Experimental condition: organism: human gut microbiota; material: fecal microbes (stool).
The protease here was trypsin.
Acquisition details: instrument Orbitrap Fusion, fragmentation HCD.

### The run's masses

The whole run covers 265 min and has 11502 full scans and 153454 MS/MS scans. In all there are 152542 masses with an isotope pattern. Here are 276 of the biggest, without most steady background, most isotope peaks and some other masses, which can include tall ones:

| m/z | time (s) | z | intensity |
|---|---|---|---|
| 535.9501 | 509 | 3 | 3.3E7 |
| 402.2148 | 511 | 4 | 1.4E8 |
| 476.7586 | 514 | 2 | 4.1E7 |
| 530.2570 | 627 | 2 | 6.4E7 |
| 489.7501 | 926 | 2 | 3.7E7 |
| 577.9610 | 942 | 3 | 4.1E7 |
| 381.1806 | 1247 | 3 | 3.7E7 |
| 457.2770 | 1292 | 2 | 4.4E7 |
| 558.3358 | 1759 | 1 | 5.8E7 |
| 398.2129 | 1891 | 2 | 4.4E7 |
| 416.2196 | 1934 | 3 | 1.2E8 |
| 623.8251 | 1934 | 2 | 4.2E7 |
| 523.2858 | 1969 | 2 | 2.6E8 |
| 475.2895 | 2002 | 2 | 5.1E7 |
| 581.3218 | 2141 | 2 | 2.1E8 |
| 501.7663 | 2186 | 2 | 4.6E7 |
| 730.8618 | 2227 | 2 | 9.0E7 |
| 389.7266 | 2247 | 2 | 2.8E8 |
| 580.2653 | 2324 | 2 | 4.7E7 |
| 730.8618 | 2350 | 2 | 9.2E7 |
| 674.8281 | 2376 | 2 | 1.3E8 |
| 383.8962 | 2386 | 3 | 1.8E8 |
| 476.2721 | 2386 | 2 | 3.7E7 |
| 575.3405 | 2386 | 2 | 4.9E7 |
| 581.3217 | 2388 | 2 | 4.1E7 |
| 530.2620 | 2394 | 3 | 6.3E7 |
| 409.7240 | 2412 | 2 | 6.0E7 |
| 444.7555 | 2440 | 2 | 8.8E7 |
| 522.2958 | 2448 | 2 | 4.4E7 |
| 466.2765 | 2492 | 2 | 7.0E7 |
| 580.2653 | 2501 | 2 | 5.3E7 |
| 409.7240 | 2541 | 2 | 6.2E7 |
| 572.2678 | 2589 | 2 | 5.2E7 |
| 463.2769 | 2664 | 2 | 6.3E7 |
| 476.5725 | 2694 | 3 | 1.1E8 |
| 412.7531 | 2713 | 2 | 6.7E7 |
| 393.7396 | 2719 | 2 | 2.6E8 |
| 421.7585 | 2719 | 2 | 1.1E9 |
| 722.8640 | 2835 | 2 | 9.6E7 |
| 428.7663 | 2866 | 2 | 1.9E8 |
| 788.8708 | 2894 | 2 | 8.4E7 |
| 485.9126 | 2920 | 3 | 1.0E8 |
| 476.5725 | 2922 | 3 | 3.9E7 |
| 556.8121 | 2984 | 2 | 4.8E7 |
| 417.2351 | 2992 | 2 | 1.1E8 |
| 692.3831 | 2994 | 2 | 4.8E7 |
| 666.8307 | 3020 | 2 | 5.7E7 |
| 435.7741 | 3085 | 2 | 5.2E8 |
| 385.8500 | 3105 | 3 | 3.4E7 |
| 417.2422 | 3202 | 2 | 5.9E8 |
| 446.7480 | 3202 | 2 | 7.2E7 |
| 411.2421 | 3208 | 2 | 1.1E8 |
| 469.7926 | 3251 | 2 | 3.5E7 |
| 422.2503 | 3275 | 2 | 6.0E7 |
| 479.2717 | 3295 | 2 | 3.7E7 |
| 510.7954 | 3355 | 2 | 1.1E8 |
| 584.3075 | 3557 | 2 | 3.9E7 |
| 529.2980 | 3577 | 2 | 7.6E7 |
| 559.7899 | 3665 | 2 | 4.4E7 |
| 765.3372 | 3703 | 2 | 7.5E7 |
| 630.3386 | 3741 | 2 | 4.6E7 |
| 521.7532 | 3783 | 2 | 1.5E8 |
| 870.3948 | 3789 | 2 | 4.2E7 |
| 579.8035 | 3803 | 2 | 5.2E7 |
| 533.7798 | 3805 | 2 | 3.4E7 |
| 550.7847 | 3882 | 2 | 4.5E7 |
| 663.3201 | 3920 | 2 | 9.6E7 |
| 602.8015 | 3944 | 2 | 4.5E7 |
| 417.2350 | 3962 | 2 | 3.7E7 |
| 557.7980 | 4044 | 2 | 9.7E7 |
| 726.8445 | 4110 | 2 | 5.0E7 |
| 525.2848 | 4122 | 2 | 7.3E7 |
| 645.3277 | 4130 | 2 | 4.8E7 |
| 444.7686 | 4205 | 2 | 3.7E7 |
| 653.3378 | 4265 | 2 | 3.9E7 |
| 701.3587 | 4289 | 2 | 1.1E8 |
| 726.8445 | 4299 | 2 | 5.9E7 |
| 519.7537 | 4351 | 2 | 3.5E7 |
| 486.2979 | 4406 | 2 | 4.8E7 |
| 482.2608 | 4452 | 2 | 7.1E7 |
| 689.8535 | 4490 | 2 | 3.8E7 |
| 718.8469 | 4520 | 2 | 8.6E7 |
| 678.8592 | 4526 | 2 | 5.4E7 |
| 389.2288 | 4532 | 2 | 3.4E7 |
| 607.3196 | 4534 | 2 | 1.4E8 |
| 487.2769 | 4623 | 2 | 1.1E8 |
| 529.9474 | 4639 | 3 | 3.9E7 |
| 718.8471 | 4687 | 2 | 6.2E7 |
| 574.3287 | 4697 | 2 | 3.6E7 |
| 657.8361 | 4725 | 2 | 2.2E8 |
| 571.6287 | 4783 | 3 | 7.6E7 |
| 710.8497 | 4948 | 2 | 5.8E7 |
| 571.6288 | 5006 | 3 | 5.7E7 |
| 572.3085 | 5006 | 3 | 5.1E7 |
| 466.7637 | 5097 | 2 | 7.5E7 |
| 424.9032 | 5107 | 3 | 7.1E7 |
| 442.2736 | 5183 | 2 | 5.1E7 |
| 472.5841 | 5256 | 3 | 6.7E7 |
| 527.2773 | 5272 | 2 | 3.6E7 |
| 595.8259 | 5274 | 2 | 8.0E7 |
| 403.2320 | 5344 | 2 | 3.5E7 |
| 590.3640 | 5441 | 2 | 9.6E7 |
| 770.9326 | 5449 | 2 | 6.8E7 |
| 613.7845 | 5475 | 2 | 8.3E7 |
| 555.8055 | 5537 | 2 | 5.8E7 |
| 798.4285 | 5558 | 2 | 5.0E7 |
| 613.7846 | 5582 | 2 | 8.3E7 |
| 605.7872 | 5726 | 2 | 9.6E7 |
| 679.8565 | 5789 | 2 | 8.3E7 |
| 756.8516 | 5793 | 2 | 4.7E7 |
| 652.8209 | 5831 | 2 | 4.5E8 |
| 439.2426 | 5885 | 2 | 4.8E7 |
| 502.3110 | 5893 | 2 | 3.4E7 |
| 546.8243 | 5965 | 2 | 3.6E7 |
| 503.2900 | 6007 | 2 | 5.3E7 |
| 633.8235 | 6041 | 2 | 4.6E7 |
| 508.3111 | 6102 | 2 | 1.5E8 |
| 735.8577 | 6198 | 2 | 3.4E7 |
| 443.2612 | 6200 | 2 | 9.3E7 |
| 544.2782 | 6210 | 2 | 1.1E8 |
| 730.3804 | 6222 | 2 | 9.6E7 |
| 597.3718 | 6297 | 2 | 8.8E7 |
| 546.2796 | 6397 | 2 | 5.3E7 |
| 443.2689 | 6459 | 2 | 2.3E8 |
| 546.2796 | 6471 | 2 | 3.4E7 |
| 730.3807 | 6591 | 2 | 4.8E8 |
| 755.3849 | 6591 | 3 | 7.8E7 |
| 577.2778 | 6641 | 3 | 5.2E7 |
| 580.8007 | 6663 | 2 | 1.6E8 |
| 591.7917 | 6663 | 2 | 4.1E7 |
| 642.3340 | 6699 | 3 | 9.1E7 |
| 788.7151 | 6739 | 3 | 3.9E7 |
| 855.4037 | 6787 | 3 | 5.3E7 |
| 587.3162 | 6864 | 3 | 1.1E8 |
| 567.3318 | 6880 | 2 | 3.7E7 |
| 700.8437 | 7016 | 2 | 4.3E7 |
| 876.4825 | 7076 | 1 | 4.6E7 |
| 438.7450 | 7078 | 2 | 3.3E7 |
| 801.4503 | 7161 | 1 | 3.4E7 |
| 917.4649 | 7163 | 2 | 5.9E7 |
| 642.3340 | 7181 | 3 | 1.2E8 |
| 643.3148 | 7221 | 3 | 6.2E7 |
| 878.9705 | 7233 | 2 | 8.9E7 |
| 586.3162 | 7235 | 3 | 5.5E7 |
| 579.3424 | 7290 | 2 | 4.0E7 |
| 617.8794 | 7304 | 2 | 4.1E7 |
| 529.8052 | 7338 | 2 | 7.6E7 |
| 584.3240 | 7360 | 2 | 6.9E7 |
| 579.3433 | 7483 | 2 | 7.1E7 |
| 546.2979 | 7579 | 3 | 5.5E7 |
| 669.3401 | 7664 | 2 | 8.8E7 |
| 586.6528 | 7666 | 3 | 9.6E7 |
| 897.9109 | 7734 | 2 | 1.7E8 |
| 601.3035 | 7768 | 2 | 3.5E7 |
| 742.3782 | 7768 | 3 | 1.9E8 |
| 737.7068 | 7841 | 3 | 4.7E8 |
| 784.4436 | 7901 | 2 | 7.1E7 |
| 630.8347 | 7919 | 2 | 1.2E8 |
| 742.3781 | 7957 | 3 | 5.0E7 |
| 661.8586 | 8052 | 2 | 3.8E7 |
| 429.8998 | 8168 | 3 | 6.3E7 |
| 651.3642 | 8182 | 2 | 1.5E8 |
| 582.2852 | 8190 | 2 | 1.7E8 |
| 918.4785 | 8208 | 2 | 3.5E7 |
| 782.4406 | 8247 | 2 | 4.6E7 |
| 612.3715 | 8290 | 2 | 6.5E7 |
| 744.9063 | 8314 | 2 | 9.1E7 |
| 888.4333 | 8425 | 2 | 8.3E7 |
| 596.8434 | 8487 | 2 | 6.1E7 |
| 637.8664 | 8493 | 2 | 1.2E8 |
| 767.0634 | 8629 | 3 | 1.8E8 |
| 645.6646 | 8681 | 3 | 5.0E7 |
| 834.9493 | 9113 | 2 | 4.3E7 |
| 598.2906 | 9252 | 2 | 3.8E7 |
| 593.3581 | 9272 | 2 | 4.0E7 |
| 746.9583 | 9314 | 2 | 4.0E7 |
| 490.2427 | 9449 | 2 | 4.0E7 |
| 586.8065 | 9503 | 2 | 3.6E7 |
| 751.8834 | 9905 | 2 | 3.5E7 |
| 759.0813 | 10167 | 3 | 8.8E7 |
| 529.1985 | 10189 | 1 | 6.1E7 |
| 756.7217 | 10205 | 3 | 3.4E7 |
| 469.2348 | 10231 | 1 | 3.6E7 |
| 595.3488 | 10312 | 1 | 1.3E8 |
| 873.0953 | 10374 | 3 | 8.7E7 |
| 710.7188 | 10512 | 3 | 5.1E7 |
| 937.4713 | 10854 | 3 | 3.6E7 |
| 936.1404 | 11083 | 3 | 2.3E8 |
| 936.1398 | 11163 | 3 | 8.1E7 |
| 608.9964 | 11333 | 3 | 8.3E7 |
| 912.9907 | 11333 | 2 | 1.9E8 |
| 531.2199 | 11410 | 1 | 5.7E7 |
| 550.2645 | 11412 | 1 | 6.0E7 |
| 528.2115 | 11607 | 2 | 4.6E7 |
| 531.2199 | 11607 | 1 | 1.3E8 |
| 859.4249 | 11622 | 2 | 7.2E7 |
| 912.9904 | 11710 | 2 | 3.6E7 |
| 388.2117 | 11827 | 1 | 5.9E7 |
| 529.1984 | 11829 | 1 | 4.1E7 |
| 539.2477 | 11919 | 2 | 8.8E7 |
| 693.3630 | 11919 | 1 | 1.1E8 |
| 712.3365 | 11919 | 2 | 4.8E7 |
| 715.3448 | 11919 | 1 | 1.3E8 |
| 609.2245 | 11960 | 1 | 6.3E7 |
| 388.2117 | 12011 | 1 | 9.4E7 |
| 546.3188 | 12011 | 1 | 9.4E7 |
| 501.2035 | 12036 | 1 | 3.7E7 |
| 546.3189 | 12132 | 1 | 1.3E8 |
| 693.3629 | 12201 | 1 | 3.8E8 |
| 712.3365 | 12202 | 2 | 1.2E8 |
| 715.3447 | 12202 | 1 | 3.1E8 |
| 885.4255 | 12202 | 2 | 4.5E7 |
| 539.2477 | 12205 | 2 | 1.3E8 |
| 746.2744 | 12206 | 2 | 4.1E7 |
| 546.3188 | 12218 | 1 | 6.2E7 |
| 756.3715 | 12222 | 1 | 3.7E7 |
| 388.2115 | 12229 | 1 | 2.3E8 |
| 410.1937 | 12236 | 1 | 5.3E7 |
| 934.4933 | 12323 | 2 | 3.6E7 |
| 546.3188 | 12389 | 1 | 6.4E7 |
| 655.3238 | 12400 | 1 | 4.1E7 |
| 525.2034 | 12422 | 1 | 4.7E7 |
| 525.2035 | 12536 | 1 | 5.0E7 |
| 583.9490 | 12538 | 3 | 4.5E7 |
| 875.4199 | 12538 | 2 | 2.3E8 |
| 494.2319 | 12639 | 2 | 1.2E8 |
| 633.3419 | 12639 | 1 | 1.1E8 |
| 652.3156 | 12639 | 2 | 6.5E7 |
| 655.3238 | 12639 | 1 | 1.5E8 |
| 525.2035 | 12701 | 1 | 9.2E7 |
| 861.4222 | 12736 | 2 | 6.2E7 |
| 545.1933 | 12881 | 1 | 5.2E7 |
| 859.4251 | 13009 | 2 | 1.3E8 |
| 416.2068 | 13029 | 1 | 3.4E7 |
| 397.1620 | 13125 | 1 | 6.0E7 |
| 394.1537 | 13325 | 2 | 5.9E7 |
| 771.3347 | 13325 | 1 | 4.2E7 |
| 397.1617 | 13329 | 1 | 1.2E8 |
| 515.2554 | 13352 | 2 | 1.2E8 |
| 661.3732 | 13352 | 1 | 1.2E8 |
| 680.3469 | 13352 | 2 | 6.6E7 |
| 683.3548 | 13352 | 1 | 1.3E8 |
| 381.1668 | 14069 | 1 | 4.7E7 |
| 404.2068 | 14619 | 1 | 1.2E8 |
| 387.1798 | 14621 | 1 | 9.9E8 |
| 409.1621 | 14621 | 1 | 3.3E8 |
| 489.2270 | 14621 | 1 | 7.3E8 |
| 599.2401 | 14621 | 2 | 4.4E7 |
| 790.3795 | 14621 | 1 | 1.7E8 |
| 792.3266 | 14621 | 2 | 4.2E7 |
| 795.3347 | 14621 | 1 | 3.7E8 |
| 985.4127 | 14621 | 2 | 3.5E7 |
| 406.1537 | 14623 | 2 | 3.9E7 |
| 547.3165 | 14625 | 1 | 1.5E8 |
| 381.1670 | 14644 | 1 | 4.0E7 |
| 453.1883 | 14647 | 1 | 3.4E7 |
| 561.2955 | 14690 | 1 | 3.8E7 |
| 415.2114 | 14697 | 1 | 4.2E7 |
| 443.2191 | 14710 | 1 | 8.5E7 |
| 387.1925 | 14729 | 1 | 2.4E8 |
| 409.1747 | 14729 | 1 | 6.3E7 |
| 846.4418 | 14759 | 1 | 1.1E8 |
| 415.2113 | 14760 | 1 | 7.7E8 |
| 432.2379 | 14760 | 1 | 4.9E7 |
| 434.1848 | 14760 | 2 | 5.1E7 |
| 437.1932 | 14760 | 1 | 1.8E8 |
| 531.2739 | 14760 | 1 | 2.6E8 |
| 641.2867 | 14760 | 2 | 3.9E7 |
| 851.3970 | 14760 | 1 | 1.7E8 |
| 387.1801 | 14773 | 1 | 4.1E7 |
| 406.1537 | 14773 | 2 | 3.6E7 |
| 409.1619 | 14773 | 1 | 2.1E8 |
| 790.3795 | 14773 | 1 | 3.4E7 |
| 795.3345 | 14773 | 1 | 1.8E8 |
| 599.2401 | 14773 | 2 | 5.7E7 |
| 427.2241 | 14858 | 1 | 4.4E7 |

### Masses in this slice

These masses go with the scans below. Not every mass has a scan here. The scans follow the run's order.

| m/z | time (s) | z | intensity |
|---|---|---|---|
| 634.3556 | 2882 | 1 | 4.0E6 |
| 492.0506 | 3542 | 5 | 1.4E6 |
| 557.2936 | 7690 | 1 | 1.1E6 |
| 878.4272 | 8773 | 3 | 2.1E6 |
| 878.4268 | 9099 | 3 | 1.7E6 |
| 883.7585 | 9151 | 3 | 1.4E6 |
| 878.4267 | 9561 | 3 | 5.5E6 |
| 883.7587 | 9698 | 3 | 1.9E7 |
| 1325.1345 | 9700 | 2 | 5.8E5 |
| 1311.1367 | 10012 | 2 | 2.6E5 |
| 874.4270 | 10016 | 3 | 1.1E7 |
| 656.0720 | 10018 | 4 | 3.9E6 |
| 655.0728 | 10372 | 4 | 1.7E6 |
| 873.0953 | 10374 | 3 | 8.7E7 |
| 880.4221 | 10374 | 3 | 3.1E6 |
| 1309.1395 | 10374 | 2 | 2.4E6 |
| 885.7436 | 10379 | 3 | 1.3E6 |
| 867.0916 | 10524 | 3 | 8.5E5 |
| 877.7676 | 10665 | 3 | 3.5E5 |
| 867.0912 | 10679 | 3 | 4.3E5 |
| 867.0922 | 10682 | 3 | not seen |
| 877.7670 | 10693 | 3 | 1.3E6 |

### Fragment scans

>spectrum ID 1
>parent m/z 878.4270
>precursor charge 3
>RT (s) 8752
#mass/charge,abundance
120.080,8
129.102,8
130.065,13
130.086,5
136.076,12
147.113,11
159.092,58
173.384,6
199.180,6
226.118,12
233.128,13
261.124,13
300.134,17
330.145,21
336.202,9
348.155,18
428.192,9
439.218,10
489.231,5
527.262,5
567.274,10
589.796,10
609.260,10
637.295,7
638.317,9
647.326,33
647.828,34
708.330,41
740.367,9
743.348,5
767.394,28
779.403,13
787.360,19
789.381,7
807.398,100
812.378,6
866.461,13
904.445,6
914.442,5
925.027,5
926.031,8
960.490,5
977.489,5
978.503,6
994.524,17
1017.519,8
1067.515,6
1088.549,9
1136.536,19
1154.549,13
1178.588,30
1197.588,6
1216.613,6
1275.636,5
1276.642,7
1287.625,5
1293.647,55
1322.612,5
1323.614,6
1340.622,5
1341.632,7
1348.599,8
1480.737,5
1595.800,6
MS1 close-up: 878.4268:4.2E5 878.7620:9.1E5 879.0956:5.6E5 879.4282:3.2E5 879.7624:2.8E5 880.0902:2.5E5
Leading candidate: VVHGEDAVPYSWPW[Oxidation]QVSLQYEK
ID confidence: 65%
Close rivals: VVHGEDAVPYSWP[Oxidation]WQVSLQYEK (10%)
Localization is not certain.
Fragment annotation for the leading candidate:
ion	m/z
b8	807.40
immonium W	159.09
y10	1293.65
b7	708.33
y10++ isotope	647.83
y10++	647.33
y9-H2O	1178.59
y6	767.39
internal PYS-H2O	330.15
b11-H2O	1136.54
internal PYS	348.16
internal PW[Oxidation]	300.13
y8	994.52
y7	866.46
internal PY	261.12
a8	779.40
b11	1154.55
internal PY-CO	233.13
immonium Y	136.08
y1	147.11
y3	439.22
y9-H2O++	589.80
y4	567.27
b3	336.20
internal PW[Oxidation]Q	428.19
y10-H2O++	638.32
y11++	740.37
y1-H2O	129.10
b6	637.30
b8-H2O	789.38
b12 isotope	1341.63
y10-H2O isotope	1276.64
y20+++	812.38
b9	904.45
b12-H2O isotope	1323.61
b10	1067.52
b12	1340.62
y10-H2O	1275.64
y8-NH3	977.49
internal PW[Oxidation]QV	527.26
y1-NH3	130.09
b12-H2O	1322.61

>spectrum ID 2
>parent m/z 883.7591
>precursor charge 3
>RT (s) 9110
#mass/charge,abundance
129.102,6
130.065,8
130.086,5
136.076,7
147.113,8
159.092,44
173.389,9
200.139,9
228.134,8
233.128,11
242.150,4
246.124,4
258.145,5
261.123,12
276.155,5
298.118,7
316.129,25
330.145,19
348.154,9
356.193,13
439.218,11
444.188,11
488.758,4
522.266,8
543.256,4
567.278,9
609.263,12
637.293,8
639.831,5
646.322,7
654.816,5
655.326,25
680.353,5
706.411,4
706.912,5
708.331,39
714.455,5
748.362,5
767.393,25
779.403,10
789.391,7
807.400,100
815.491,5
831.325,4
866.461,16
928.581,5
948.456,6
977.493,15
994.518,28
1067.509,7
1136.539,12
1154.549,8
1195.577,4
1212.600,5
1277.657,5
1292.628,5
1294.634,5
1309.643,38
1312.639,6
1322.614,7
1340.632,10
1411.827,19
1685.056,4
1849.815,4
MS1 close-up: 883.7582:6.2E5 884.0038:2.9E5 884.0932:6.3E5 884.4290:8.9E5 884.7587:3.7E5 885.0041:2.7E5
Leading candidate: VVHGEDAVPYSWPW[Dioxidation]QVSLQYEK
ID confidence: 90%
Fragment annotation:
ion	m/z
b8	807.40
immonium W	159.09
b7	708.33
y10	1309.64
y8	994.52
y10++	655.33
y6	767.39
internal PW[Dioxidation]	316.13
internal PYS-H2O	330.15
y7	866.46
y8-NH3	977.49
b11-H2O	1136.54
internal PY	261.12
internal PY-CO	233.13
internal PW[Dioxidation]Q	444.19
y3	439.22
a8	779.40
b12	1340.63
internal QV-CO	200.14
internal PYS	348.15
y4	567.28
internal QV	228.13
y1	147.11
b11	1154.55
b6	637.29
b5	522.27
immonium Y	136.08
y10-H2O++	646.32
b12-H2O	1322.61
b10	1067.51
b8-H2O	789.39
y1-H2O	129.10
a12	1312.64
y2	276.16
y2-H2O	258.15
y11++	748.36
y1-NH3	130.09
internal PW[Dioxidation]QV	543.26
internal LQ	242.15
y8-H2O++	488.76

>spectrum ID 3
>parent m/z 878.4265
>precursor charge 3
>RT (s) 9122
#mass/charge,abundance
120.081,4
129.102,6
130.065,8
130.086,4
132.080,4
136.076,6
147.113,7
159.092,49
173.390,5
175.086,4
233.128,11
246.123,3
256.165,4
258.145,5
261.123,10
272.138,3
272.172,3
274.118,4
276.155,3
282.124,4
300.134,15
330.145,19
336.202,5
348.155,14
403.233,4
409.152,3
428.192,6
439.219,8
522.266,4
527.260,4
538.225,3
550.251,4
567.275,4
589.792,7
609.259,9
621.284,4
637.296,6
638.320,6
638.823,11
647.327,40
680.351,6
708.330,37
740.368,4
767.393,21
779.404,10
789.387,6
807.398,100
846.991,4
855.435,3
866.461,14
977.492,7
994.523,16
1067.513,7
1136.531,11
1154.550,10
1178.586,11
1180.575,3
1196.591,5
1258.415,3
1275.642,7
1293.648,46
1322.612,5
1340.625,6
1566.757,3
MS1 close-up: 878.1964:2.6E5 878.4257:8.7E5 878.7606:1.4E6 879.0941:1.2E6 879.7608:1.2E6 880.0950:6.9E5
Compared with scan 2, this peptide measures about 16.00 Da lighter. Shared peaks include scan 2's b12, y1, y2, y3, y4, y6, y7 and y8. Shifted by that mass, divided by the ion's charge: that scan's y10 to 1293.65, y10++ to 647.33, y11++ to 740.37.
Leading candidate: VVHGEDAVPYSWPW[Oxidation]QVSLQYEK
ID confidence: 90%
Fragment annotation:
ion	m/z
b8	807.40
immonium W	159.09
y10	1293.65
y10++	647.33
b7	708.33
y6	767.39
internal PYS-H2O	330.15
y8	994.52
internal PW[Oxidation]	300.13
internal PYS	348.16
y7	866.46
b11-H2O	1136.53
y9-H2O	1178.59
internal PY-CO	233.13
internal PY	261.12
b11	1154.55
a8	779.40
y3	439.22
y9-H2O++	589.79
y8-NH3	977.49
b10	1067.51
y1	147.11
y10-H2O	1275.64
internal PW[Oxidation]Q	428.19
b6	637.30
b12	1340.63
y10-H2O++	638.32
immonium Y	136.08
b8-H2O	789.39
y1-H2O	129.10
b12-H2O	1322.61
y9	1196.59
y2-H2O	258.15
b3	336.20
b5	522.27
y11++	740.37
internal SW	274.12
internal PW[Oxidation]QV	527.26
y1-NH3	130.09
y4	567.28
y4-NH3	550.25
y2	276.16
y12	1566.76
internal SW-CO	246.12
internal PW[Oxidation]-CO	272.14

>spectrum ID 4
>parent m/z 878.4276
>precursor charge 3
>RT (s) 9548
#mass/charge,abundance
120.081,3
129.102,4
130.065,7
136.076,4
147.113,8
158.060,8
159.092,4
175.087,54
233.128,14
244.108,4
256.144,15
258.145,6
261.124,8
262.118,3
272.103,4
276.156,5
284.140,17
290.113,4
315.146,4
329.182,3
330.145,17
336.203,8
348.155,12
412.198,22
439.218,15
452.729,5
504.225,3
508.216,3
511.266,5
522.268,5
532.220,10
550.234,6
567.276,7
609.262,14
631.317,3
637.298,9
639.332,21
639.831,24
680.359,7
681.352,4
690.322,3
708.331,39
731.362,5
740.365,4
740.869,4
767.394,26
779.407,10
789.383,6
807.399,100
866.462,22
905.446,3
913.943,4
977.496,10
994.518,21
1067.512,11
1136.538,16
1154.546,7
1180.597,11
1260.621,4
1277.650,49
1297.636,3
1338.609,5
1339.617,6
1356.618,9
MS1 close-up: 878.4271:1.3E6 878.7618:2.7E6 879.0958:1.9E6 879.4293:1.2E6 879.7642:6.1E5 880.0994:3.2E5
The same precursor as scan 3, but 7 min later. A modification may sit on another residue here, which would move the fragments between the two sites. Shared peaks include that scan's y1, y2, y3, y4, y6, y7, y8 and y11++.
Leading candidate: VVHGEDAVPYSW[Oxidation]PWQVSLQYEK
ID confidence: 90%
Fragment annotation:
ion	m/z
b8	807.40
y10	1277.65
b7	708.33
y6	767.39
y10++ isotope	639.83
y7	866.46
internal PWQ	412.20
y8	994.52
y10++	639.33
y4++	284.14
internal PYS-H2O	330.15
b11-H2O	1136.54
y3	439.22
internal PY-CO	233.13
internal PYS	348.16
y9	1180.60
b10	1067.51
a8	779.41
y8-NH3	977.50
b12	1356.62
b6	637.30
internal PY	261.12
y1	147.11
b3	336.20
y5	680.36
y4	567.28
b11	1154.55
b8-H2O	789.38
y2-H2O	258.15
b12-H2O isotope	1339.62
b12-H2O	1338.61
y2	276.16
internal PWQV	511.27
b9++	452.73
b5	522.27
y11-H2O++	731.36
internal SW[Oxidation]-H2O	272.10
immonium W	159.09
immonium Y	136.08
y11++ isotope	740.87
y10-NH3	1260.62
internal WQ	315.15
internal SW[Oxidation]	290.11
y1-H2O	129.10
y14++	913.94
y11++	740.37
internal SW[Oxidation]-CO	262.12
b7-H2O	690.32
internal SLQ	329.18

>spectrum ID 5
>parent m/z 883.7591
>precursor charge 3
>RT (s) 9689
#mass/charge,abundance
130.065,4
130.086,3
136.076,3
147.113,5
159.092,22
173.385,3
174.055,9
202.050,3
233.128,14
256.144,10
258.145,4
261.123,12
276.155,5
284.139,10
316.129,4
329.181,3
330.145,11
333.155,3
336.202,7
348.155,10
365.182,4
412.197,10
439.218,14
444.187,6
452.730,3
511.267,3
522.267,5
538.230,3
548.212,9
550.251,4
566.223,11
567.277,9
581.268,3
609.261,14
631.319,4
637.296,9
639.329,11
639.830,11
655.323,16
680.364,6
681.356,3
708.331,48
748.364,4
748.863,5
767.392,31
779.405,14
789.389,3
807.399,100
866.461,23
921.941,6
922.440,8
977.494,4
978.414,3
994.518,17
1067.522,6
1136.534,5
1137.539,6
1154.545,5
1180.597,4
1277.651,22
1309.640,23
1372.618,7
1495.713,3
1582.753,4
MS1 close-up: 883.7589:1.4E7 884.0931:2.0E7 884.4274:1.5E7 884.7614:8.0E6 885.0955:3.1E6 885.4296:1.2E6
The same precursor as scan 2, but 10 min later. A modification may sit on another residue here, which would move the fragments between the two sites. The peaks in common include scan 2's y1, y2, y3, y4, y6, y7, y8 and y11++.
Leading candidate: VVHGEDAVPYSW[Dioxidation]PWQVSLQYEK
ID confidence: 90%
Fragment annotation:
ion	m/z
b8	807.40
b7	708.33
y6	767.39
y7	866.46
immonium W	159.09
y10	1277.65
y8	994.52
y3	439.22
a8	779.41
internal PY-CO	233.13
internal PY	261.12
internal PYSW[Dioxidation]	566.22
y10++ isotope	639.83
y10++	639.33
internal PYS-H2O	330.15
internal PWQ	412.20
y4++	284.14
internal PYS	348.16
b6	637.30
y4	567.28
y14++ isotope	922.44
b3	336.20
b12	1372.62
b11-H2O isotope	1137.54
y5	680.36
b10	1067.52
y14++	921.94
b11	1154.55
y11++ isotope	748.86
b5	522.27
y2	276.16
y1	147.11
b11-H2O	1136.53
y8-NH3	977.49
y2-H2O	258.15
y9	1180.60
y4-NH3	550.25
internal W[Dioxidation]P	316.13
y12	1582.75
y11++	748.36
b9++	452.73
internal PWQV	511.27
y1-NH3	130.09
y11	1495.71
b8-H2O	789.39
internal SLQ	329.18
immonium Y	136.08

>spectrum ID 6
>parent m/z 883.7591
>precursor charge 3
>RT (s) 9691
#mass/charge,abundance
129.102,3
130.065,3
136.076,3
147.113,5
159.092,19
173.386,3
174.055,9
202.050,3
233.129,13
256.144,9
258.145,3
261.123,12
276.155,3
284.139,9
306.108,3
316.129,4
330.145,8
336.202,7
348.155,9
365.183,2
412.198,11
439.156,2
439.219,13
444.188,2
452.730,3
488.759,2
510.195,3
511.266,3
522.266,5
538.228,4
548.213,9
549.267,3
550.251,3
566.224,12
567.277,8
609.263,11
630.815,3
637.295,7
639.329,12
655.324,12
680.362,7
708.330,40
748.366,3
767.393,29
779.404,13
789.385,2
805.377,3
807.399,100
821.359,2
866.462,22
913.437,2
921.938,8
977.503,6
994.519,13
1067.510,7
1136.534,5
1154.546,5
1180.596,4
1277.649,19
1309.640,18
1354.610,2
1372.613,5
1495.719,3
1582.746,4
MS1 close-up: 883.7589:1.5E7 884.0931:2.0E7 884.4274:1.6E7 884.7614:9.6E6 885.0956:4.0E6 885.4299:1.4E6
Same precursor as scan 2, but 10 min later. A modification may sit on another residue here, which would move the fragments between the two sites. The peaks in common include that scan's y1, y2, y3, y4, y6, y7, y8 and y11++.
Leading candidate: VVHGEDAVPYSW[Dioxidation]PWQVSLQYEK
ID confidence: 90%
Fragment annotation:
ion	m/z
b8	807.40
b7	708.33
y6	767.39
y7	866.46
immonium W	159.09
y10	1277.65
a8	779.40
y3	439.22
y8	994.52
internal PY-CO	233.13
internal PY	261.12
internal PYSW[Dioxidation]	566.22
y10++	639.33
internal PWQ	412.20
y4++	284.14
internal PYS	348.16
internal PYS-H2O	330.15
y14++	921.94
y4	567.28
b6	637.30
b3	336.20
y5	680.36
b10	1067.51
b11	1154.55
y1	147.11
b11-H2O	1136.53
b5	522.27
b12	1372.61
y9	1180.60
y12	1582.75
internal W[Dioxidation]P	316.13
y2	276.16
b9++	452.73
y11++	748.37
internal SW[Dioxidation]	306.11
y11	1495.72
y2-H2O	258.15
y10-NH3++	630.82
internal PWQV	511.27
immonium Y	136.08
y4-NH3	550.25
y4-H2O	549.27
y1-H2O	129.10
b8-H2O	789.39
b12-H2O	1354.61
y8-H2O++	488.76
internal HGED	439.16

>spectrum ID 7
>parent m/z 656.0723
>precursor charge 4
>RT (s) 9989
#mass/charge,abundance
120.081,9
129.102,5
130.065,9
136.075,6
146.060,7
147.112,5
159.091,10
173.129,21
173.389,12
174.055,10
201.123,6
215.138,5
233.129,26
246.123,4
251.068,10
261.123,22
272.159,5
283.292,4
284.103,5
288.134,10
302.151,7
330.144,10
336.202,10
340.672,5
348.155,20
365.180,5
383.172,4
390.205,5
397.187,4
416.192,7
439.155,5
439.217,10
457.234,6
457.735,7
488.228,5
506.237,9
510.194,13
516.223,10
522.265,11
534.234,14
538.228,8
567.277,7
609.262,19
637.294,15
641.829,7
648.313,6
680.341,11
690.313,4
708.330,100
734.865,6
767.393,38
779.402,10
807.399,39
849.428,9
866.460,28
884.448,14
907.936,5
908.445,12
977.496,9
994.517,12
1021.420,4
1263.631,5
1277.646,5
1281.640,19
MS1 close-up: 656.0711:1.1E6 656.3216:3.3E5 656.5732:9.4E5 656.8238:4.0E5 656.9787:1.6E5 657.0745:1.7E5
Relative to scan 3, this peptide measures about 12.00 Da lighter. The peaks in common include that scan's b7, b8, y1, y3, y4, y6, y7 and y8. Shifted by that mass: that scan's y10 to 1281.64.
Leading candidate: VVHGEDAVPYSWPW[Trp->Kynurenin]QVSLQYEK
ID confidence: 75%
Close rivals: VVHGEDAVPYSW[Trp->Kynurenin]PWQVSLQYEK (10%)
Localization is not certain.
Fragment annotation for the leading candidate:
ion	m/z
b7	708.33
b8	807.40
y6	767.39
y7	866.46
internal PY-CO	233.13
internal PY	261.12
internal SL-CO	173.13
internal PYS	348.16
y10	1281.64
b6	637.29
internal PYSW	534.23
y8	994.52
b5	522.27
y3	439.22
immonium W	159.09
b3	336.20
internal PYS-H2O	330.14
internal PW[Trp->Kynurenin]	288.13
a8	779.40
y8-NH3	977.50
y7-NH3	849.43
y4	567.28
internal PW[Trp->Kynurenin]Q	416.19
immonium Y	136.08
internal SL	201.12
y14++	907.94
y10-H2O	1263.63
y1	147.11
y1-H2O	129.10
internal HGED	439.16
b7-H2O	690.31

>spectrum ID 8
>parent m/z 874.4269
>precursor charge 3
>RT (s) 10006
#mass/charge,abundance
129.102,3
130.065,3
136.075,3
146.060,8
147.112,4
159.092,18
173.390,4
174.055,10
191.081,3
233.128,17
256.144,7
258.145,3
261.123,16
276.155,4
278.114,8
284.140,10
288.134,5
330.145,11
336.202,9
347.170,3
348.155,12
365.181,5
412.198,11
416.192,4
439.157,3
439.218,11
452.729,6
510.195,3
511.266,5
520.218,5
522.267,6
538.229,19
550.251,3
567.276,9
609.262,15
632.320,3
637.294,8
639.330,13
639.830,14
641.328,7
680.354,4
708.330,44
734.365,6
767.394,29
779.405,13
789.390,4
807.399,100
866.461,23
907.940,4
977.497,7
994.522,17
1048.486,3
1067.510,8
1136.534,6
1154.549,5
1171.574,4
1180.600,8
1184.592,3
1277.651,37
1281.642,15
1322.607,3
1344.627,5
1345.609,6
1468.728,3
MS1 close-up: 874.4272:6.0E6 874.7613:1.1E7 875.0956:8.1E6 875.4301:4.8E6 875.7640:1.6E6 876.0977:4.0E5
Relative to scan 3, this peptide measures about 12.00 Da lighter. Recurring here: scan 3's b11, y1, y2, y3, y4, y6, y7 and y8. Moved by the same mass, divided by the ion's charge: that scan's y11++ to 734.37.
Leading candidate: VVHGEDAVPYSW[Trp->Kynurenin]PWQVSLQYEK
ID confidence: 90%
Fragment annotation:
ion	m/z
b8	807.40
b7	708.33
y10	1277.65
y6	767.39
y7	866.46
internal PYSW[Trp->Kynurenin]	538.23
immonium W	159.09
y8	994.52
internal PY-CO	233.13
internal PY	261.12
y10++ isotope	639.83
a8	779.41
y10++	639.33
internal PYS	348.16
y3	439.22
internal PWQ	412.20
internal PYS-H2O	330.15
y4++	284.14
y4	567.28
b3	336.20
b10	1067.51
b6	637.29
internal SW[Trp->Kynurenin]	278.11
y9	1180.60
y8-NH3	977.50
b5	522.27
b9++	452.73
b11-H2O	1136.53
y11++	734.37
internal W[Trp->Kynurenin]P	288.13
internal PWQV	511.27
b11	1154.55
b12	1344.63
y1	147.11
y14++	907.94
y2	276.16
y5	680.35
b8-H2O	789.39
internal HGED	439.16
y2-H2O	258.15
y4-NH3	550.25
y1-H2O	129.10
immonium Y	136.08

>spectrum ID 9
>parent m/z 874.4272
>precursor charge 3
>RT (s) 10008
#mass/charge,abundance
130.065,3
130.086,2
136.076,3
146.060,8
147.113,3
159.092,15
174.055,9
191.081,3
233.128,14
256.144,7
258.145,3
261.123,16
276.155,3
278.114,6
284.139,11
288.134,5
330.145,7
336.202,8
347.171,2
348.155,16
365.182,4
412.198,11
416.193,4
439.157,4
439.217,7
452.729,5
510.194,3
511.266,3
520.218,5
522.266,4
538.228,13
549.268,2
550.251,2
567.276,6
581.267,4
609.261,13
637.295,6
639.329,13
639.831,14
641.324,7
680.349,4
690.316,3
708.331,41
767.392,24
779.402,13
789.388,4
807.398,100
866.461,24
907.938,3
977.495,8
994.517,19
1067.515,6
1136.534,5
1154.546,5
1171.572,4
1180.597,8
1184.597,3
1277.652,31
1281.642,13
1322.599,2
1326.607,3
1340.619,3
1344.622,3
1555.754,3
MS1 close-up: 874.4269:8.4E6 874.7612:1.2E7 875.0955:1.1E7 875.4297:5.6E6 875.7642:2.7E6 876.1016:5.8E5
The same precursor as scan 8 and at about the same time. Shared peaks include scan 8's y4++, y6, y7, y8, y9, y10, y10++ and y14++.
Leading candidate: VVHGEDAVPYSW[Trp->Kynurenin]PWQVSLQYEK
ID confidence: 85%
Fragment annotation:
ion	m/z
b8	807.40
b7	708.33
y10	1277.65
y7	866.46
y6	767.39
y8	994.52
internal PYS	348.16
internal PY	261.12
immonium W	159.09
y10++ isotope	639.83
internal PY-CO	233.13
internal PYSW[Trp->Kynurenin]	538.23
a8	779.40
y10++	639.33
internal PWQ	412.20
y4++	284.14
b3	336.20
y9	1180.60
y8-NH3	977.50
y3	439.22
internal PYS-H2O	330.15
b10	1067.52
internal SW[Trp->Kynurenin]	278.11
y4	567.28
b6	637.30
b11-H2O	1136.53
b11	1154.55
b9++	452.73
internal W[Trp->Kynurenin]P	288.13
b8-H2O	789.39
b5	522.27
internal HGED	439.16
y1	147.11
b12	1344.62
internal PWQV	511.27
b12-H2O	1326.61
y2	276.16
b7-H2O	690.32
immonium Y	136.08
y2-H2O	258.15
y14++	907.94
y4-H2O	549.27
y1-NH3	130.09
y4-NH3	550.25

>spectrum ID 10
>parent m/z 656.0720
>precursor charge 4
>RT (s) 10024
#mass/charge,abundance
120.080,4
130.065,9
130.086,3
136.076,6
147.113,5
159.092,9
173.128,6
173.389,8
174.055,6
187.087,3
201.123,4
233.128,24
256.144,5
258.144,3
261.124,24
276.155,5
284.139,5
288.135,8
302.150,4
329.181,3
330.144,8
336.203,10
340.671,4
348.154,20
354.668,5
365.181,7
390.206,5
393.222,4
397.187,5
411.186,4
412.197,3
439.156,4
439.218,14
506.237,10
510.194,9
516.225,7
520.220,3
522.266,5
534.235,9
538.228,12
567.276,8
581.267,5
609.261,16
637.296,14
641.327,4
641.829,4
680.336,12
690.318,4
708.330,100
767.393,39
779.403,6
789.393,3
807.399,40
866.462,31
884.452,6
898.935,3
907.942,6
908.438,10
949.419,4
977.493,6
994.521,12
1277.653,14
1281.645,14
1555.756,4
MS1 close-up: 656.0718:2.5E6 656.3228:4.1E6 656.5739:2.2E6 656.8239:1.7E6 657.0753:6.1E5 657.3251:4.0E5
The same neutral mass as scan 8, in a different charge state and at about the same time. A modification may sit on another residue here, which would move the fragments between the two sites. Shared peaks include scan 8's y2, y3, y4, y4++, y6, y7, y8 and y14++.
Leading candidate: VVHGEDAVPYSWPW[Trp->Kynurenin]QVSLQYEK
ID confidence: 85%
Fragment annotation:
ion	m/z
b7	708.33
b8	807.40
y6	767.39
y7	866.46
internal PY	261.12
internal PY-CO	233.13
internal PYS	348.15
b6	637.30
y3	439.22
y10	1281.65
y8	994.52
a7	680.34
b3	336.20
y14++ isotope	908.44
immonium W	159.09
internal PYSW	534.24
y4	567.28
internal PW[Trp->Kynurenin]	288.14
internal PYS-H2O	330.14
internal SL-CO	173.13
a8	779.40
immonium Y	136.08
y14++	907.94
y8-NH3	977.49
y1	147.11
y4++	284.14
b5	522.27
y2	276.16
b7++	354.67
y10++ isotope	641.83
y10++	641.33
b7-H2O	690.32
b4	393.22
internal SL	201.12
internal HGED	439.16
y2-H2O	258.14
internal SLQ	329.18
y14-H2O++	898.94
b8-H2O	789.39
y1-NH3	130.09

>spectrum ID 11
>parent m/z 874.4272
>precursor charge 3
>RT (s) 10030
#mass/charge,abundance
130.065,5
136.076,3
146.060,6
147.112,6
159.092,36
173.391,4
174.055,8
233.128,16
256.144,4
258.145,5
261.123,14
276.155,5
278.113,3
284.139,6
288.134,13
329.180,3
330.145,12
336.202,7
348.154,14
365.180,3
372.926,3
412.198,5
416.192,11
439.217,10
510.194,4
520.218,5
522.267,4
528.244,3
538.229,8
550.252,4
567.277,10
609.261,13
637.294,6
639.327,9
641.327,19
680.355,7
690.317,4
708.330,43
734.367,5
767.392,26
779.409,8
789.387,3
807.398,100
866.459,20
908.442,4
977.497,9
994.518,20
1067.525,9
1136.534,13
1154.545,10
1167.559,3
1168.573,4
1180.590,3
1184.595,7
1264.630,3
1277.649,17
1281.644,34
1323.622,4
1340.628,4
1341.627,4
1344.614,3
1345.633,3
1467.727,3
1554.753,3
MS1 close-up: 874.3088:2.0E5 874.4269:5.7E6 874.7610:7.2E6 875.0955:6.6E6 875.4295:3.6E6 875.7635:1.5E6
Same precursor as scan 9 and at about the same time. A modification may sit on another residue here, which would move the fragments between the two sites. The peaks in common include that scan's y1, y2, y3, y4, y4++, y6, y7 and y8.
Leading candidate: VVHGEDAVPYSWPW[Trp->Kynurenin]QVSLQYEK
ID confidence: 90%
Fragment annotation:
ion	m/z
b8	807.40
b7	708.33
immonium W	159.09
y10	1281.64
y6	767.39
y7	866.46
y8	994.52
y10++	641.33
internal PY-CO	233.13
internal PY	261.12
internal PYS	348.15
b11-H2O	1136.53
internal PW[Trp->Kynurenin]	288.13
internal PYS-H2O	330.15
internal PW[Trp->Kynurenin]Q	416.19
y3	439.22
y4	567.28
b11	1154.55
y8-NH3	977.50
a8	779.41
y5	680.36
b3	336.20
y9	1184.60
y4++	284.14
y1	147.11
b6	637.29
y11++	734.37
y2	276.16
y2-H2O	258.15
b12 isotope	1341.63
b12	1340.63
y4-NH3	550.25
b5	522.27
b7-H2O	690.32
y9-NH3 isotope	1168.57
immonium Y	136.08
y11	1467.73
y9-NH3	1167.56
y12	1554.75
b8-H2O	789.39
y10-NH3	1264.63
internal SLQ	329.18

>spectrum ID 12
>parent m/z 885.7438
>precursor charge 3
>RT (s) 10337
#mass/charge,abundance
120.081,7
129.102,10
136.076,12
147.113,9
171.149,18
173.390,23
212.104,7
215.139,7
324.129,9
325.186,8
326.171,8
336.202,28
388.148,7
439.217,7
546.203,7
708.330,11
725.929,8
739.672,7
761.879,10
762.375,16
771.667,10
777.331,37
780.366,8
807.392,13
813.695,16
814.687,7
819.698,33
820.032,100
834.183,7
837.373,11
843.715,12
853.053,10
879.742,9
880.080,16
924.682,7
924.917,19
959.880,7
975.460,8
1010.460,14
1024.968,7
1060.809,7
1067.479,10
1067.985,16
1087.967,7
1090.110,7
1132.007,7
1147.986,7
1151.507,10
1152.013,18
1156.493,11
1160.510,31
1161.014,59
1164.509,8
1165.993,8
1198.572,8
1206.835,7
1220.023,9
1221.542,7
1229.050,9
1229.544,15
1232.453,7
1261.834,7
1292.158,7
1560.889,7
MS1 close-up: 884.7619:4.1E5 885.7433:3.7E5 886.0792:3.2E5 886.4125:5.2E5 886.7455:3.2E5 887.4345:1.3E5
Leading candidate: VVHGEDAVPYSWPWQVSLQYEK with a calcium ion in place of two protons (+37.947 Da); the site is not settled
ID confidence: 40%
Fragment annotation:
ion	m/z
y19++ isotope	1161.01
y20+++	819.70
y19++	1160.51
b3	336.20
y14++	924.92
y19-NH3++	1152.01
a2	171.15
p-NH3+++	880.08
y17++ isotope	1067.99
y20++ isotope	1229.54
b8	807.39
immonium Y	136.08
b7	708.33
y17++	1067.48
y19-H2O++	1151.51
y1-H2O	129.10
y1	147.11
p-H2O+++	879.74
y20++	1229.05
internal HGE	324.13
y20-H2O++	1220.02
y18++	1132.01

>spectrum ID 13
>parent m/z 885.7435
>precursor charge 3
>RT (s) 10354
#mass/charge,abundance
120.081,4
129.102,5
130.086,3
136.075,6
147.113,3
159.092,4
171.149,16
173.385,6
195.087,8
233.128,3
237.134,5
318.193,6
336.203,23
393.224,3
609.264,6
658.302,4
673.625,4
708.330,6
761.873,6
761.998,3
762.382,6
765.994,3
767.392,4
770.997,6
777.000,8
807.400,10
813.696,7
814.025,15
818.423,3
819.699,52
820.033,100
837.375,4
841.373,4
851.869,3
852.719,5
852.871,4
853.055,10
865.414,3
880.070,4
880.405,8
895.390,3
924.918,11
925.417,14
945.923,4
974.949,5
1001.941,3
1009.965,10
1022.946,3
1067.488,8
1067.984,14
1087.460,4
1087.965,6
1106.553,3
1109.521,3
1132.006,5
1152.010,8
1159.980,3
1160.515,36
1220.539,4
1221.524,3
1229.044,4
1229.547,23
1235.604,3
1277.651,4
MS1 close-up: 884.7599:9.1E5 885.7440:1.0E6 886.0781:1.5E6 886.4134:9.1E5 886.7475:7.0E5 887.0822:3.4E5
Leading candidate: unidentified

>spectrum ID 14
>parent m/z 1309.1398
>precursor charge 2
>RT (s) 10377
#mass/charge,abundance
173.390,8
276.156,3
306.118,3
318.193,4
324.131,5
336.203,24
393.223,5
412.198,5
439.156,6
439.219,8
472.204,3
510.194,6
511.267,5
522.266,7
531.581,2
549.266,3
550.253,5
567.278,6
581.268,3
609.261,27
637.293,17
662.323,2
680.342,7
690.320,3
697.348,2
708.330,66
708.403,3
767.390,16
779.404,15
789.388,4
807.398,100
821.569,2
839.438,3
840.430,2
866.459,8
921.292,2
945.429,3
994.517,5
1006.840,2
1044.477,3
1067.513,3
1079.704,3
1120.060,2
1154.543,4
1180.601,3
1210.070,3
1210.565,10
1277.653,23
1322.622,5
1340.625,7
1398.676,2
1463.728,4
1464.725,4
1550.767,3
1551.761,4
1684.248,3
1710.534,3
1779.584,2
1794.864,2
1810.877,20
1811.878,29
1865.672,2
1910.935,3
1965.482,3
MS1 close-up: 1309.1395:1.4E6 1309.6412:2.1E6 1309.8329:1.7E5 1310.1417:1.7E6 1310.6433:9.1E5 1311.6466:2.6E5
Compared with scan 8, the neutral mass is about 3.99 Da lighter. Shared peaks include that scan's y2, y3, y4, y6, y7, y8, y9 and y10. Shifted by that mass: that scan's b12 to 1340.63.
Leading candidate: VVHGEDAVPYSWPWQVSLQYEK
ID confidence: 99%
Fragment annotation:
ion	m/z
b8	807.40
b7	708.33
y14 isotope	1811.88
b3	336.20
y10	1277.65
y14	1810.88
b6	637.29
y6	767.39
a8	779.40
y20++ isotope	1210.57
y3	439.22
y7	866.46
b5	522.27
b12	1340.63
internal HGED	439.16
y4	567.28
b4	393.22
internal PWQ	412.20
internal HGE	324.13
y8	994.52
internal PWQV	511.27
b12-H2O	1322.62
y4-NH3	550.25
y11 isotope	1464.73
y11	1463.73
y12 isotope	1551.76
b3-H2O	318.19
b11	1154.54
b8-H2O	789.39
y20++	1210.07
b7-H2O	690.32
y4-H2O	549.27
y12	1550.77
b10	1067.51
internal HGE-H2O	306.12
y2	276.16
y9	1180.60

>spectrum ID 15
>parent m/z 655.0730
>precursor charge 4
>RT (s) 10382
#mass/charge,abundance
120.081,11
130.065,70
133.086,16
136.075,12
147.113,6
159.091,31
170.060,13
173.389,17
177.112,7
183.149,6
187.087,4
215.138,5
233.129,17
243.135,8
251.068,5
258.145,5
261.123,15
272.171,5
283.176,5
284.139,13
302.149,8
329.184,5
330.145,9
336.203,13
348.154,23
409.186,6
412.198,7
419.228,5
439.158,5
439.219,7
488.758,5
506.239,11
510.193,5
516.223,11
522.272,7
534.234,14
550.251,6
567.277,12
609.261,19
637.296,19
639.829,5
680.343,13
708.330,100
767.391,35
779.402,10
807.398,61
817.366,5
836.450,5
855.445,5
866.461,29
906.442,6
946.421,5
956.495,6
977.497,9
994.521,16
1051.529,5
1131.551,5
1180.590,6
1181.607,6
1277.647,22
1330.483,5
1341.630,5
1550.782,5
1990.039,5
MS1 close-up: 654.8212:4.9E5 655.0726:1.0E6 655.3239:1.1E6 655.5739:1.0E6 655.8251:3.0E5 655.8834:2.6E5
Same neutral mass as scan 14, in a different charge state and at about the same time. Shared peaks include scan 14's b8, y3, y4, y6, y7, y8, y9 and y10.
Leading candidate: VVHGEDAVPYSWPWQVSLQYEK
ID confidence: 99%
Fragment annotation:
ion	m/z
b7	708.33
b8	807.40
y6	767.39
immonium W	159.09
y7	866.46
internal PYS	348.15
y10	1277.65
b6	637.30
internal PY-CO	233.13
y8	994.52
internal PY	261.12
internal PYSW	534.23
y4++	284.14
b3	336.20
immonium Y	136.08
y4	567.28
a8	779.40
y8-NH3	977.50
internal PYS-H2O	330.15
y3	439.22
internal PWQ	412.20
b5	522.27
y1	147.11
y4-NH3	550.25
y9	1180.59
internal HGED	439.16
internal SLQ	329.18
y8-H2O++	488.76
y2-H2O	258.15
internal PYSWPW	817.37

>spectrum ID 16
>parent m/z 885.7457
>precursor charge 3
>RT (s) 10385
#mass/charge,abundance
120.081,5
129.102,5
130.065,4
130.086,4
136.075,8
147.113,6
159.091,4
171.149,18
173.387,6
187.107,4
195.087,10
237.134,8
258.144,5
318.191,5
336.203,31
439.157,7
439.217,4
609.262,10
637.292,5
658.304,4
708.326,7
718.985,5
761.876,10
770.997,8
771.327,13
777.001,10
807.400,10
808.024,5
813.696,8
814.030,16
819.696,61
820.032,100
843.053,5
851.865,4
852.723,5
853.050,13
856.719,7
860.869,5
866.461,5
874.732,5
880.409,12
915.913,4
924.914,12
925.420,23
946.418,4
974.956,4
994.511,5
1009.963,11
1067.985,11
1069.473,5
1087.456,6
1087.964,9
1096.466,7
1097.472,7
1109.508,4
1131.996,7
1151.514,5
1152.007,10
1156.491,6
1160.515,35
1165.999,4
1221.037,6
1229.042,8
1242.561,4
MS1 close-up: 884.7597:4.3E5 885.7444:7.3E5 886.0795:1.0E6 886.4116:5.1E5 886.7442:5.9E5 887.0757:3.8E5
Leading candidate: unassigned

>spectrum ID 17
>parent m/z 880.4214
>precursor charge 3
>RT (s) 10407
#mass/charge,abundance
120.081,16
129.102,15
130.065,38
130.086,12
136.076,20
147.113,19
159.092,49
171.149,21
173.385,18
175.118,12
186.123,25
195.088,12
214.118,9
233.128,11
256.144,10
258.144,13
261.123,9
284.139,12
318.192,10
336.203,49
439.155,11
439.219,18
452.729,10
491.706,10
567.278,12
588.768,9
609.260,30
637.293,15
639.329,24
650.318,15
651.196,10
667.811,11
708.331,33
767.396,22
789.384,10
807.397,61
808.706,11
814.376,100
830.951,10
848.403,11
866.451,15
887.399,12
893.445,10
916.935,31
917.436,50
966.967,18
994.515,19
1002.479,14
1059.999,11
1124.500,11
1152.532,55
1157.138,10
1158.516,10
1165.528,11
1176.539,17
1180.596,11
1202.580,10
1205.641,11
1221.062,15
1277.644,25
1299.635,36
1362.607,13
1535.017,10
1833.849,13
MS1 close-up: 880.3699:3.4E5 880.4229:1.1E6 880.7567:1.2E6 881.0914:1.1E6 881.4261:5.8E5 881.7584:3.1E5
Leading candidate: no peptide assigned

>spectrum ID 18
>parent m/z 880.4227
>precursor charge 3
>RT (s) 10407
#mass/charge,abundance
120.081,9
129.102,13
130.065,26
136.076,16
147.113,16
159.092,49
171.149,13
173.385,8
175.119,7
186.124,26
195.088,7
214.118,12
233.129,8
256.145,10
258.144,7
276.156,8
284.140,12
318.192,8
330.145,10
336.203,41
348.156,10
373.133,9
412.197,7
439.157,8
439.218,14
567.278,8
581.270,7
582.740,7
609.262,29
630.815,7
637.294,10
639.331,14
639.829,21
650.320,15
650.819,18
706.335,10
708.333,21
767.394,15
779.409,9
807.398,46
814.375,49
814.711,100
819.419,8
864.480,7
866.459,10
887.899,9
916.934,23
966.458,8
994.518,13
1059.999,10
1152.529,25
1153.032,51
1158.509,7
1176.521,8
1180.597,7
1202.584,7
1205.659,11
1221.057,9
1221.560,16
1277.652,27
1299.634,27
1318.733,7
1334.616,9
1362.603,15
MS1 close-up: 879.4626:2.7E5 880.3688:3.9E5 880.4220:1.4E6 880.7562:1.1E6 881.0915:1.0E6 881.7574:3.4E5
Leading candidate: no reliable match

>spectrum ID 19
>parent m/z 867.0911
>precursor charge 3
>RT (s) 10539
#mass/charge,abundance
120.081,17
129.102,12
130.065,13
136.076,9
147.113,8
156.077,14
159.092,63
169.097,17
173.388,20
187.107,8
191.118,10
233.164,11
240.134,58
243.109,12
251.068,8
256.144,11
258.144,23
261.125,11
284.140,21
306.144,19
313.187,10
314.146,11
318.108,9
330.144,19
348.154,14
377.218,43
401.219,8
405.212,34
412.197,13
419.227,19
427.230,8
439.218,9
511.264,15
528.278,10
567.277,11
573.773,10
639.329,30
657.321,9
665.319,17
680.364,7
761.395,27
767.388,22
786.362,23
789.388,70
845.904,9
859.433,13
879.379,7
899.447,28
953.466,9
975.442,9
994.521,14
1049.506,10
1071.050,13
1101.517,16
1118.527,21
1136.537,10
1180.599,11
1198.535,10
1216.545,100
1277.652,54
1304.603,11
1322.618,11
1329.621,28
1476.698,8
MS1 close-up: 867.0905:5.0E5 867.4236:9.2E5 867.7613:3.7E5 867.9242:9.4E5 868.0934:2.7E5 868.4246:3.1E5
Against scan 15, the neutral mass is about 18.01 Da lighter. The peaks in common include scan 15's y1, y3, y4, y4++, y6, y8, y9 and y10. Moved by the same mass: scan 15's b8 to 789.39.
Leading candidate: VVHGED[Dehydrated]AVPYSWPWQVSLQYEK
ID confidence: 65%
Close rivals: VVHGE[Dehydrated]DAVPYSWPWQVSLQYEK (25%)
Localization is not certain.
Fragment annotation for the leading candidate:
ion	m/z
b8	789.39
immonium W	159.09
y10	1277.65
internal LQY	405.21
y10++	639.33
a8	761.40
y2-H2O	258.14
y6	767.39
b11-H2O	1118.53
y4++	284.14
internal PYS-H2O	330.14
internal PWQV	511.26
internal PYS	348.15
y8	994.52
internal PWQ	412.20
y1-H2O	129.10
y9	1180.60
b12-H2O	1304.60
b12	1322.62
y4	567.28
b11	1136.54
b10	1049.51
y3	439.22
immonium Y	136.08
y1	147.11
y5	680.36

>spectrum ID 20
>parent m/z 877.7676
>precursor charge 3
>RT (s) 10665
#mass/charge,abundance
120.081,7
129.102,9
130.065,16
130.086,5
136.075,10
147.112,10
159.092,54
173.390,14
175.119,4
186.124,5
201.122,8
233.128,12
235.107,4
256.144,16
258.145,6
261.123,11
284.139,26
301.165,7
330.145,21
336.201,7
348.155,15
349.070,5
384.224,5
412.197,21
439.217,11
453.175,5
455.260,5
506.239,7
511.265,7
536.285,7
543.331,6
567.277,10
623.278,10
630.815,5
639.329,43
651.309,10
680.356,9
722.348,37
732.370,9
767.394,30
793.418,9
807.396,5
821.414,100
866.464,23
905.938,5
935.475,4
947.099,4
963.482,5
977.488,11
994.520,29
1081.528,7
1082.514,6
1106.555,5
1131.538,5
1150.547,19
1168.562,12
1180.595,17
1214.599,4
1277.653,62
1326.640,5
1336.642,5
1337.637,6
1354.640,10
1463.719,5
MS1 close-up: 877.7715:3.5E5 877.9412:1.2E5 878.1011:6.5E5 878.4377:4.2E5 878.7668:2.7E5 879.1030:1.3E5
Relative to scan 14, this peptide measures about 14.02 Da heavier. The peaks in common include that scan's y3, y4, y6, y7, y8, y9, y10 and y11. Shifted by that mass: scan 14's b5 to 536.29, b6 to 651.31, b7 to 722.35, b8 to 821.41, b10 to 1081.53.
Leading candidate: VVHGE[Methyl]DAVPYSWPWQVSLQYEK
ID confidence: 75%
Close rivals: VVHGED[Methyl]AVPYSWPWQVSLQYEK (10%)
Localization is not certain.
Fragment annotation for the leading candidate:
ion	m/z
b8	821.41
y10	1277.65
immonium W	159.09
y10++	639.33
b7	722.35
y6	767.39
y8	994.52
y4++	284.14
y7	866.46
internal PWQ	412.20
internal PYS-H2O	330.15
b11-H2O	1150.55
y9	1180.60
internal PYS	348.16
internal PY-CO	233.13
b11	1168.56
y3	439.22
y8-NH3	977.49
internal PY	261.12
y1	147.11
immonium Y	136.08
b6	651.31
y4	567.28
b12	1354.64
y11++	732.37
a8	793.42
y1-H2O	129.10
y5	680.36
internal SL	201.12
b10	1081.53
internal PWQV	511.27
b3	336.20
b5	536.29
y2-H2O	258.15
b12-H2O isotope	1337.64
y11	1463.72
b12-H2O	1336.64
y10-NH3++	630.82
internal HGE[Methyl]D	453.18
y1-NH3	130.09
a12	1326.64
y14++	905.94

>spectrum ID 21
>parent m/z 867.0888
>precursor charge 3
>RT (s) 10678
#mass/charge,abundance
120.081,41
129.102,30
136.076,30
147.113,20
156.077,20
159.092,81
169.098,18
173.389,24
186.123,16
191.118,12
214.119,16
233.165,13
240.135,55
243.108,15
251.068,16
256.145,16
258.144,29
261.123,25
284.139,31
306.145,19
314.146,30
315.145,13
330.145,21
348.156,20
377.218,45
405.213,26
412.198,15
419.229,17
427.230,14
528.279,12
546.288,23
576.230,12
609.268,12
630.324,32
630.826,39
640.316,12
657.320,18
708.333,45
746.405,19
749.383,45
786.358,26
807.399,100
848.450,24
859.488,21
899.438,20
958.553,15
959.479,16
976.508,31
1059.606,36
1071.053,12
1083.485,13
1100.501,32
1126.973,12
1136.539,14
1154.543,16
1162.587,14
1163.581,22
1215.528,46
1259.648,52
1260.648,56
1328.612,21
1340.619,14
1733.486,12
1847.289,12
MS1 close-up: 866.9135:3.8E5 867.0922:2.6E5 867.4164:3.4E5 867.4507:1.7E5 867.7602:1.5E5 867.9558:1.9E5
Leading candidate: VVHGEDAVPYSWPWQVSLQYE[Dehydrated]K
ID confidence: 35%
Fragment annotation:
ion	m/z
b8	807.40
immonium W	159.09
y10 isotope	1260.65
y2-H2O	240.14
y10	1259.65
y6	749.38
b7	708.33
y10++ isotope	630.83
y10++	630.32
y8	976.51
y1-H2O	129.10
immonium Y	136.08
y2	258.14
internal LQY	405.21
y7	848.45
internal PYS-H2O	330.15
internal PYS	348.16
y1	147.11
y8-NH3	959.48
b11	1154.54
internal PWQ	412.20
y9	1162.59
b11-H2O	1136.54
b12	1340.62

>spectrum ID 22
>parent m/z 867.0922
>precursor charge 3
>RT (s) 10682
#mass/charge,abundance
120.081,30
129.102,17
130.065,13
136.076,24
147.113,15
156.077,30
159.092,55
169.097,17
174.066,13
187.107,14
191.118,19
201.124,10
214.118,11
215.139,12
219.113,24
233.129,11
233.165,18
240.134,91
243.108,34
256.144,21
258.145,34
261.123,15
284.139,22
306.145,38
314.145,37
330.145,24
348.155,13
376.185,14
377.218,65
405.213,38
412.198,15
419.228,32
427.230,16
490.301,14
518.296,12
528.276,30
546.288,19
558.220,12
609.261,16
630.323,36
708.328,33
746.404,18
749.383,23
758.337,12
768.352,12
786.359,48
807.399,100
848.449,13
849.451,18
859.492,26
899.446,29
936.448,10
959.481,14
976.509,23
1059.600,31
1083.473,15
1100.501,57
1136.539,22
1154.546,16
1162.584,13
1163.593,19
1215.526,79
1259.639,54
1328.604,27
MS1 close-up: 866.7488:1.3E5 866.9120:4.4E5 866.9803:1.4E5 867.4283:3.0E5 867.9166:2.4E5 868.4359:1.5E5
Leading candidate: VVHGEDAVPYSWPWQVSLQYE[Dehydrated]K
ID confidence: 35%
Fragment annotation:
ion	m/z
b8	807.40
y2-H2O	240.13
immonium W	159.09
y10	1259.64
internal LQY	405.21
y10++	630.32
y2	258.15
b7	708.33
internal PYS-H2O	330.15
immonium Y	136.08
y8	976.51
y6	749.38
b11-H2O	1136.54
y1-H2O	129.10
b11	1154.55
internal PWQ	412.20
y1	147.11
y8-NH3	959.48
internal PYS	348.16
y9	1162.58
y7	848.45

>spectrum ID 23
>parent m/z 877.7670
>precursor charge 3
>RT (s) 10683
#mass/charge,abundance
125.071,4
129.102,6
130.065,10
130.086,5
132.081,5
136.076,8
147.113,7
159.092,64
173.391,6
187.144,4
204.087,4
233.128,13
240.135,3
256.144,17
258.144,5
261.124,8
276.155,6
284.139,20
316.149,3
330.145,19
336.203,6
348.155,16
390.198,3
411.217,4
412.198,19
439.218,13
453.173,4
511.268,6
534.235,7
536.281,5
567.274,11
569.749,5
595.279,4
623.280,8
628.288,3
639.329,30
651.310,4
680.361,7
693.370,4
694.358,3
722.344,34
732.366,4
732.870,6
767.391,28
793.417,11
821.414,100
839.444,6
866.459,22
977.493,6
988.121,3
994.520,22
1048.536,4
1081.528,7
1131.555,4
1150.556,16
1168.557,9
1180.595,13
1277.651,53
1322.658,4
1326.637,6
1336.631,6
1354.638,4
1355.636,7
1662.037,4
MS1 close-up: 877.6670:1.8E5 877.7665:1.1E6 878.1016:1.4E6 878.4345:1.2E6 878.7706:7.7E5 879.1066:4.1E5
Relative to scan 14, this peptide measures about 14.01 Da heavier. Recurring here: that scan's y2, y3, y4, y6, y7, y8, y9 and y10. Shifted by that mass: that scan's b5 to 536.28, b6 to 651.31, b7 to 722.34, b8 to 821.41, b10 to 1081.53.
Leading candidate: VVHGE[Methyl]DAVPYSWPWQVSLQYEK
ID confidence: 85%
Fragment annotation:
ion	m/z
b8	821.41
immonium W	159.09
y10	1277.65
b7	722.34
y10++	639.33
y6	767.39
y8	994.52
y7	866.46
y4++	284.14
internal PWQ	412.20
internal PYS-H2O	330.15
internal PYS	348.16
b11-H2O	1150.56
y3	439.22
internal PY-CO	233.13
y9	1180.60
y4	567.27
a8	793.42
b11	1168.56
internal PY	261.12
immonium Y	136.08
internal PYSW	534.24
y5	680.36
y1	147.11
b10	1081.53
y8-NH3	977.49
b3	336.20
y2	276.16
b12-H2O	1336.63
a12	1326.64
y11++ isotope	732.87
internal PWQV	511.27
y1-H2O	129.10
y1-NH3	130.09
y2-H2O	258.14
b5	536.28
b12	1354.64
b6	651.31
y11++	732.37
internal HGE[Methyl]D	453.17

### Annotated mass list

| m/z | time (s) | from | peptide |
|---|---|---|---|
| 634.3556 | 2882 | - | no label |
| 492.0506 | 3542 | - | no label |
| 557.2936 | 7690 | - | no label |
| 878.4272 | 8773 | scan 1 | VVHGEDAVPYSWPW[Oxidation]QVSLQYEK (uncertain) |
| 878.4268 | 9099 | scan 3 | VVHGEDAVPYSWPW[Oxidation]QVSLQYEK |
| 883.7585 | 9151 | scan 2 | VVHGEDAVPYSWPW[Dioxidation]QVSLQYEK |
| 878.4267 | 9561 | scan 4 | VVHGEDAVPYSW[Oxidation]PWQVSLQYEK |
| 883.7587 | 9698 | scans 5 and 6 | VVHGEDAVPYSW[Dioxidation]PWQVSLQYEK |
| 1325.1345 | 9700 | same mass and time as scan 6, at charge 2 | VVHGEDAVPYSW[Dioxidation]PWQVSLQYEK |
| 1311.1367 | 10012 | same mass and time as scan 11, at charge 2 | VVHGEDAVPYSWPW[Trp->Kynurenin]QVSLQYEK |
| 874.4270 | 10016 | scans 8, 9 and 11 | VVHGEDAVPYSWPW[Trp->Kynurenin]QVSLQYEK |
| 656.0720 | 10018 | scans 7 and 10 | VVHGEDAVPYSWPW[Trp->Kynurenin]QVSLQYEK |
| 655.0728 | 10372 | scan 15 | VVHGEDAVPYSWPWQVSLQYEK |
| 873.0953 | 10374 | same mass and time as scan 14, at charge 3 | VVHGEDAVPYSWPWQVSLQYEK |
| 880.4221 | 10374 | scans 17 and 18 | no label |
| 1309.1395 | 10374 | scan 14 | VVHGEDAVPYSWPWQVSLQYEK |
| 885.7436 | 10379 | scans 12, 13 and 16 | VVHGEDAVPYSWPWQVSLQYEK and a calcium ion in place of two protons (+37.947 Da), position not fixed by the fragments (only a guess) |
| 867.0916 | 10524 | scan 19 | VVHGED[Dehydrated]AVPYSWPWQVSLQYEK (site uncertain) |
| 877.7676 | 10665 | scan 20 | VVHGE[Methyl]DAVPYSWPWQVSLQYEK (site uncertain) |
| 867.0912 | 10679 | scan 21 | VVHGEDAVPYSWPWQVSLQYE[Dehydrated]K (only a guess) |
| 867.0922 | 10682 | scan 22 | VVHGEDAVPYSWPWQVSLQYE[Dehydrated]K (only a guess) |
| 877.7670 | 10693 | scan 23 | VVHGE[Methyl]DAVPYSWPWQVSLQYEK |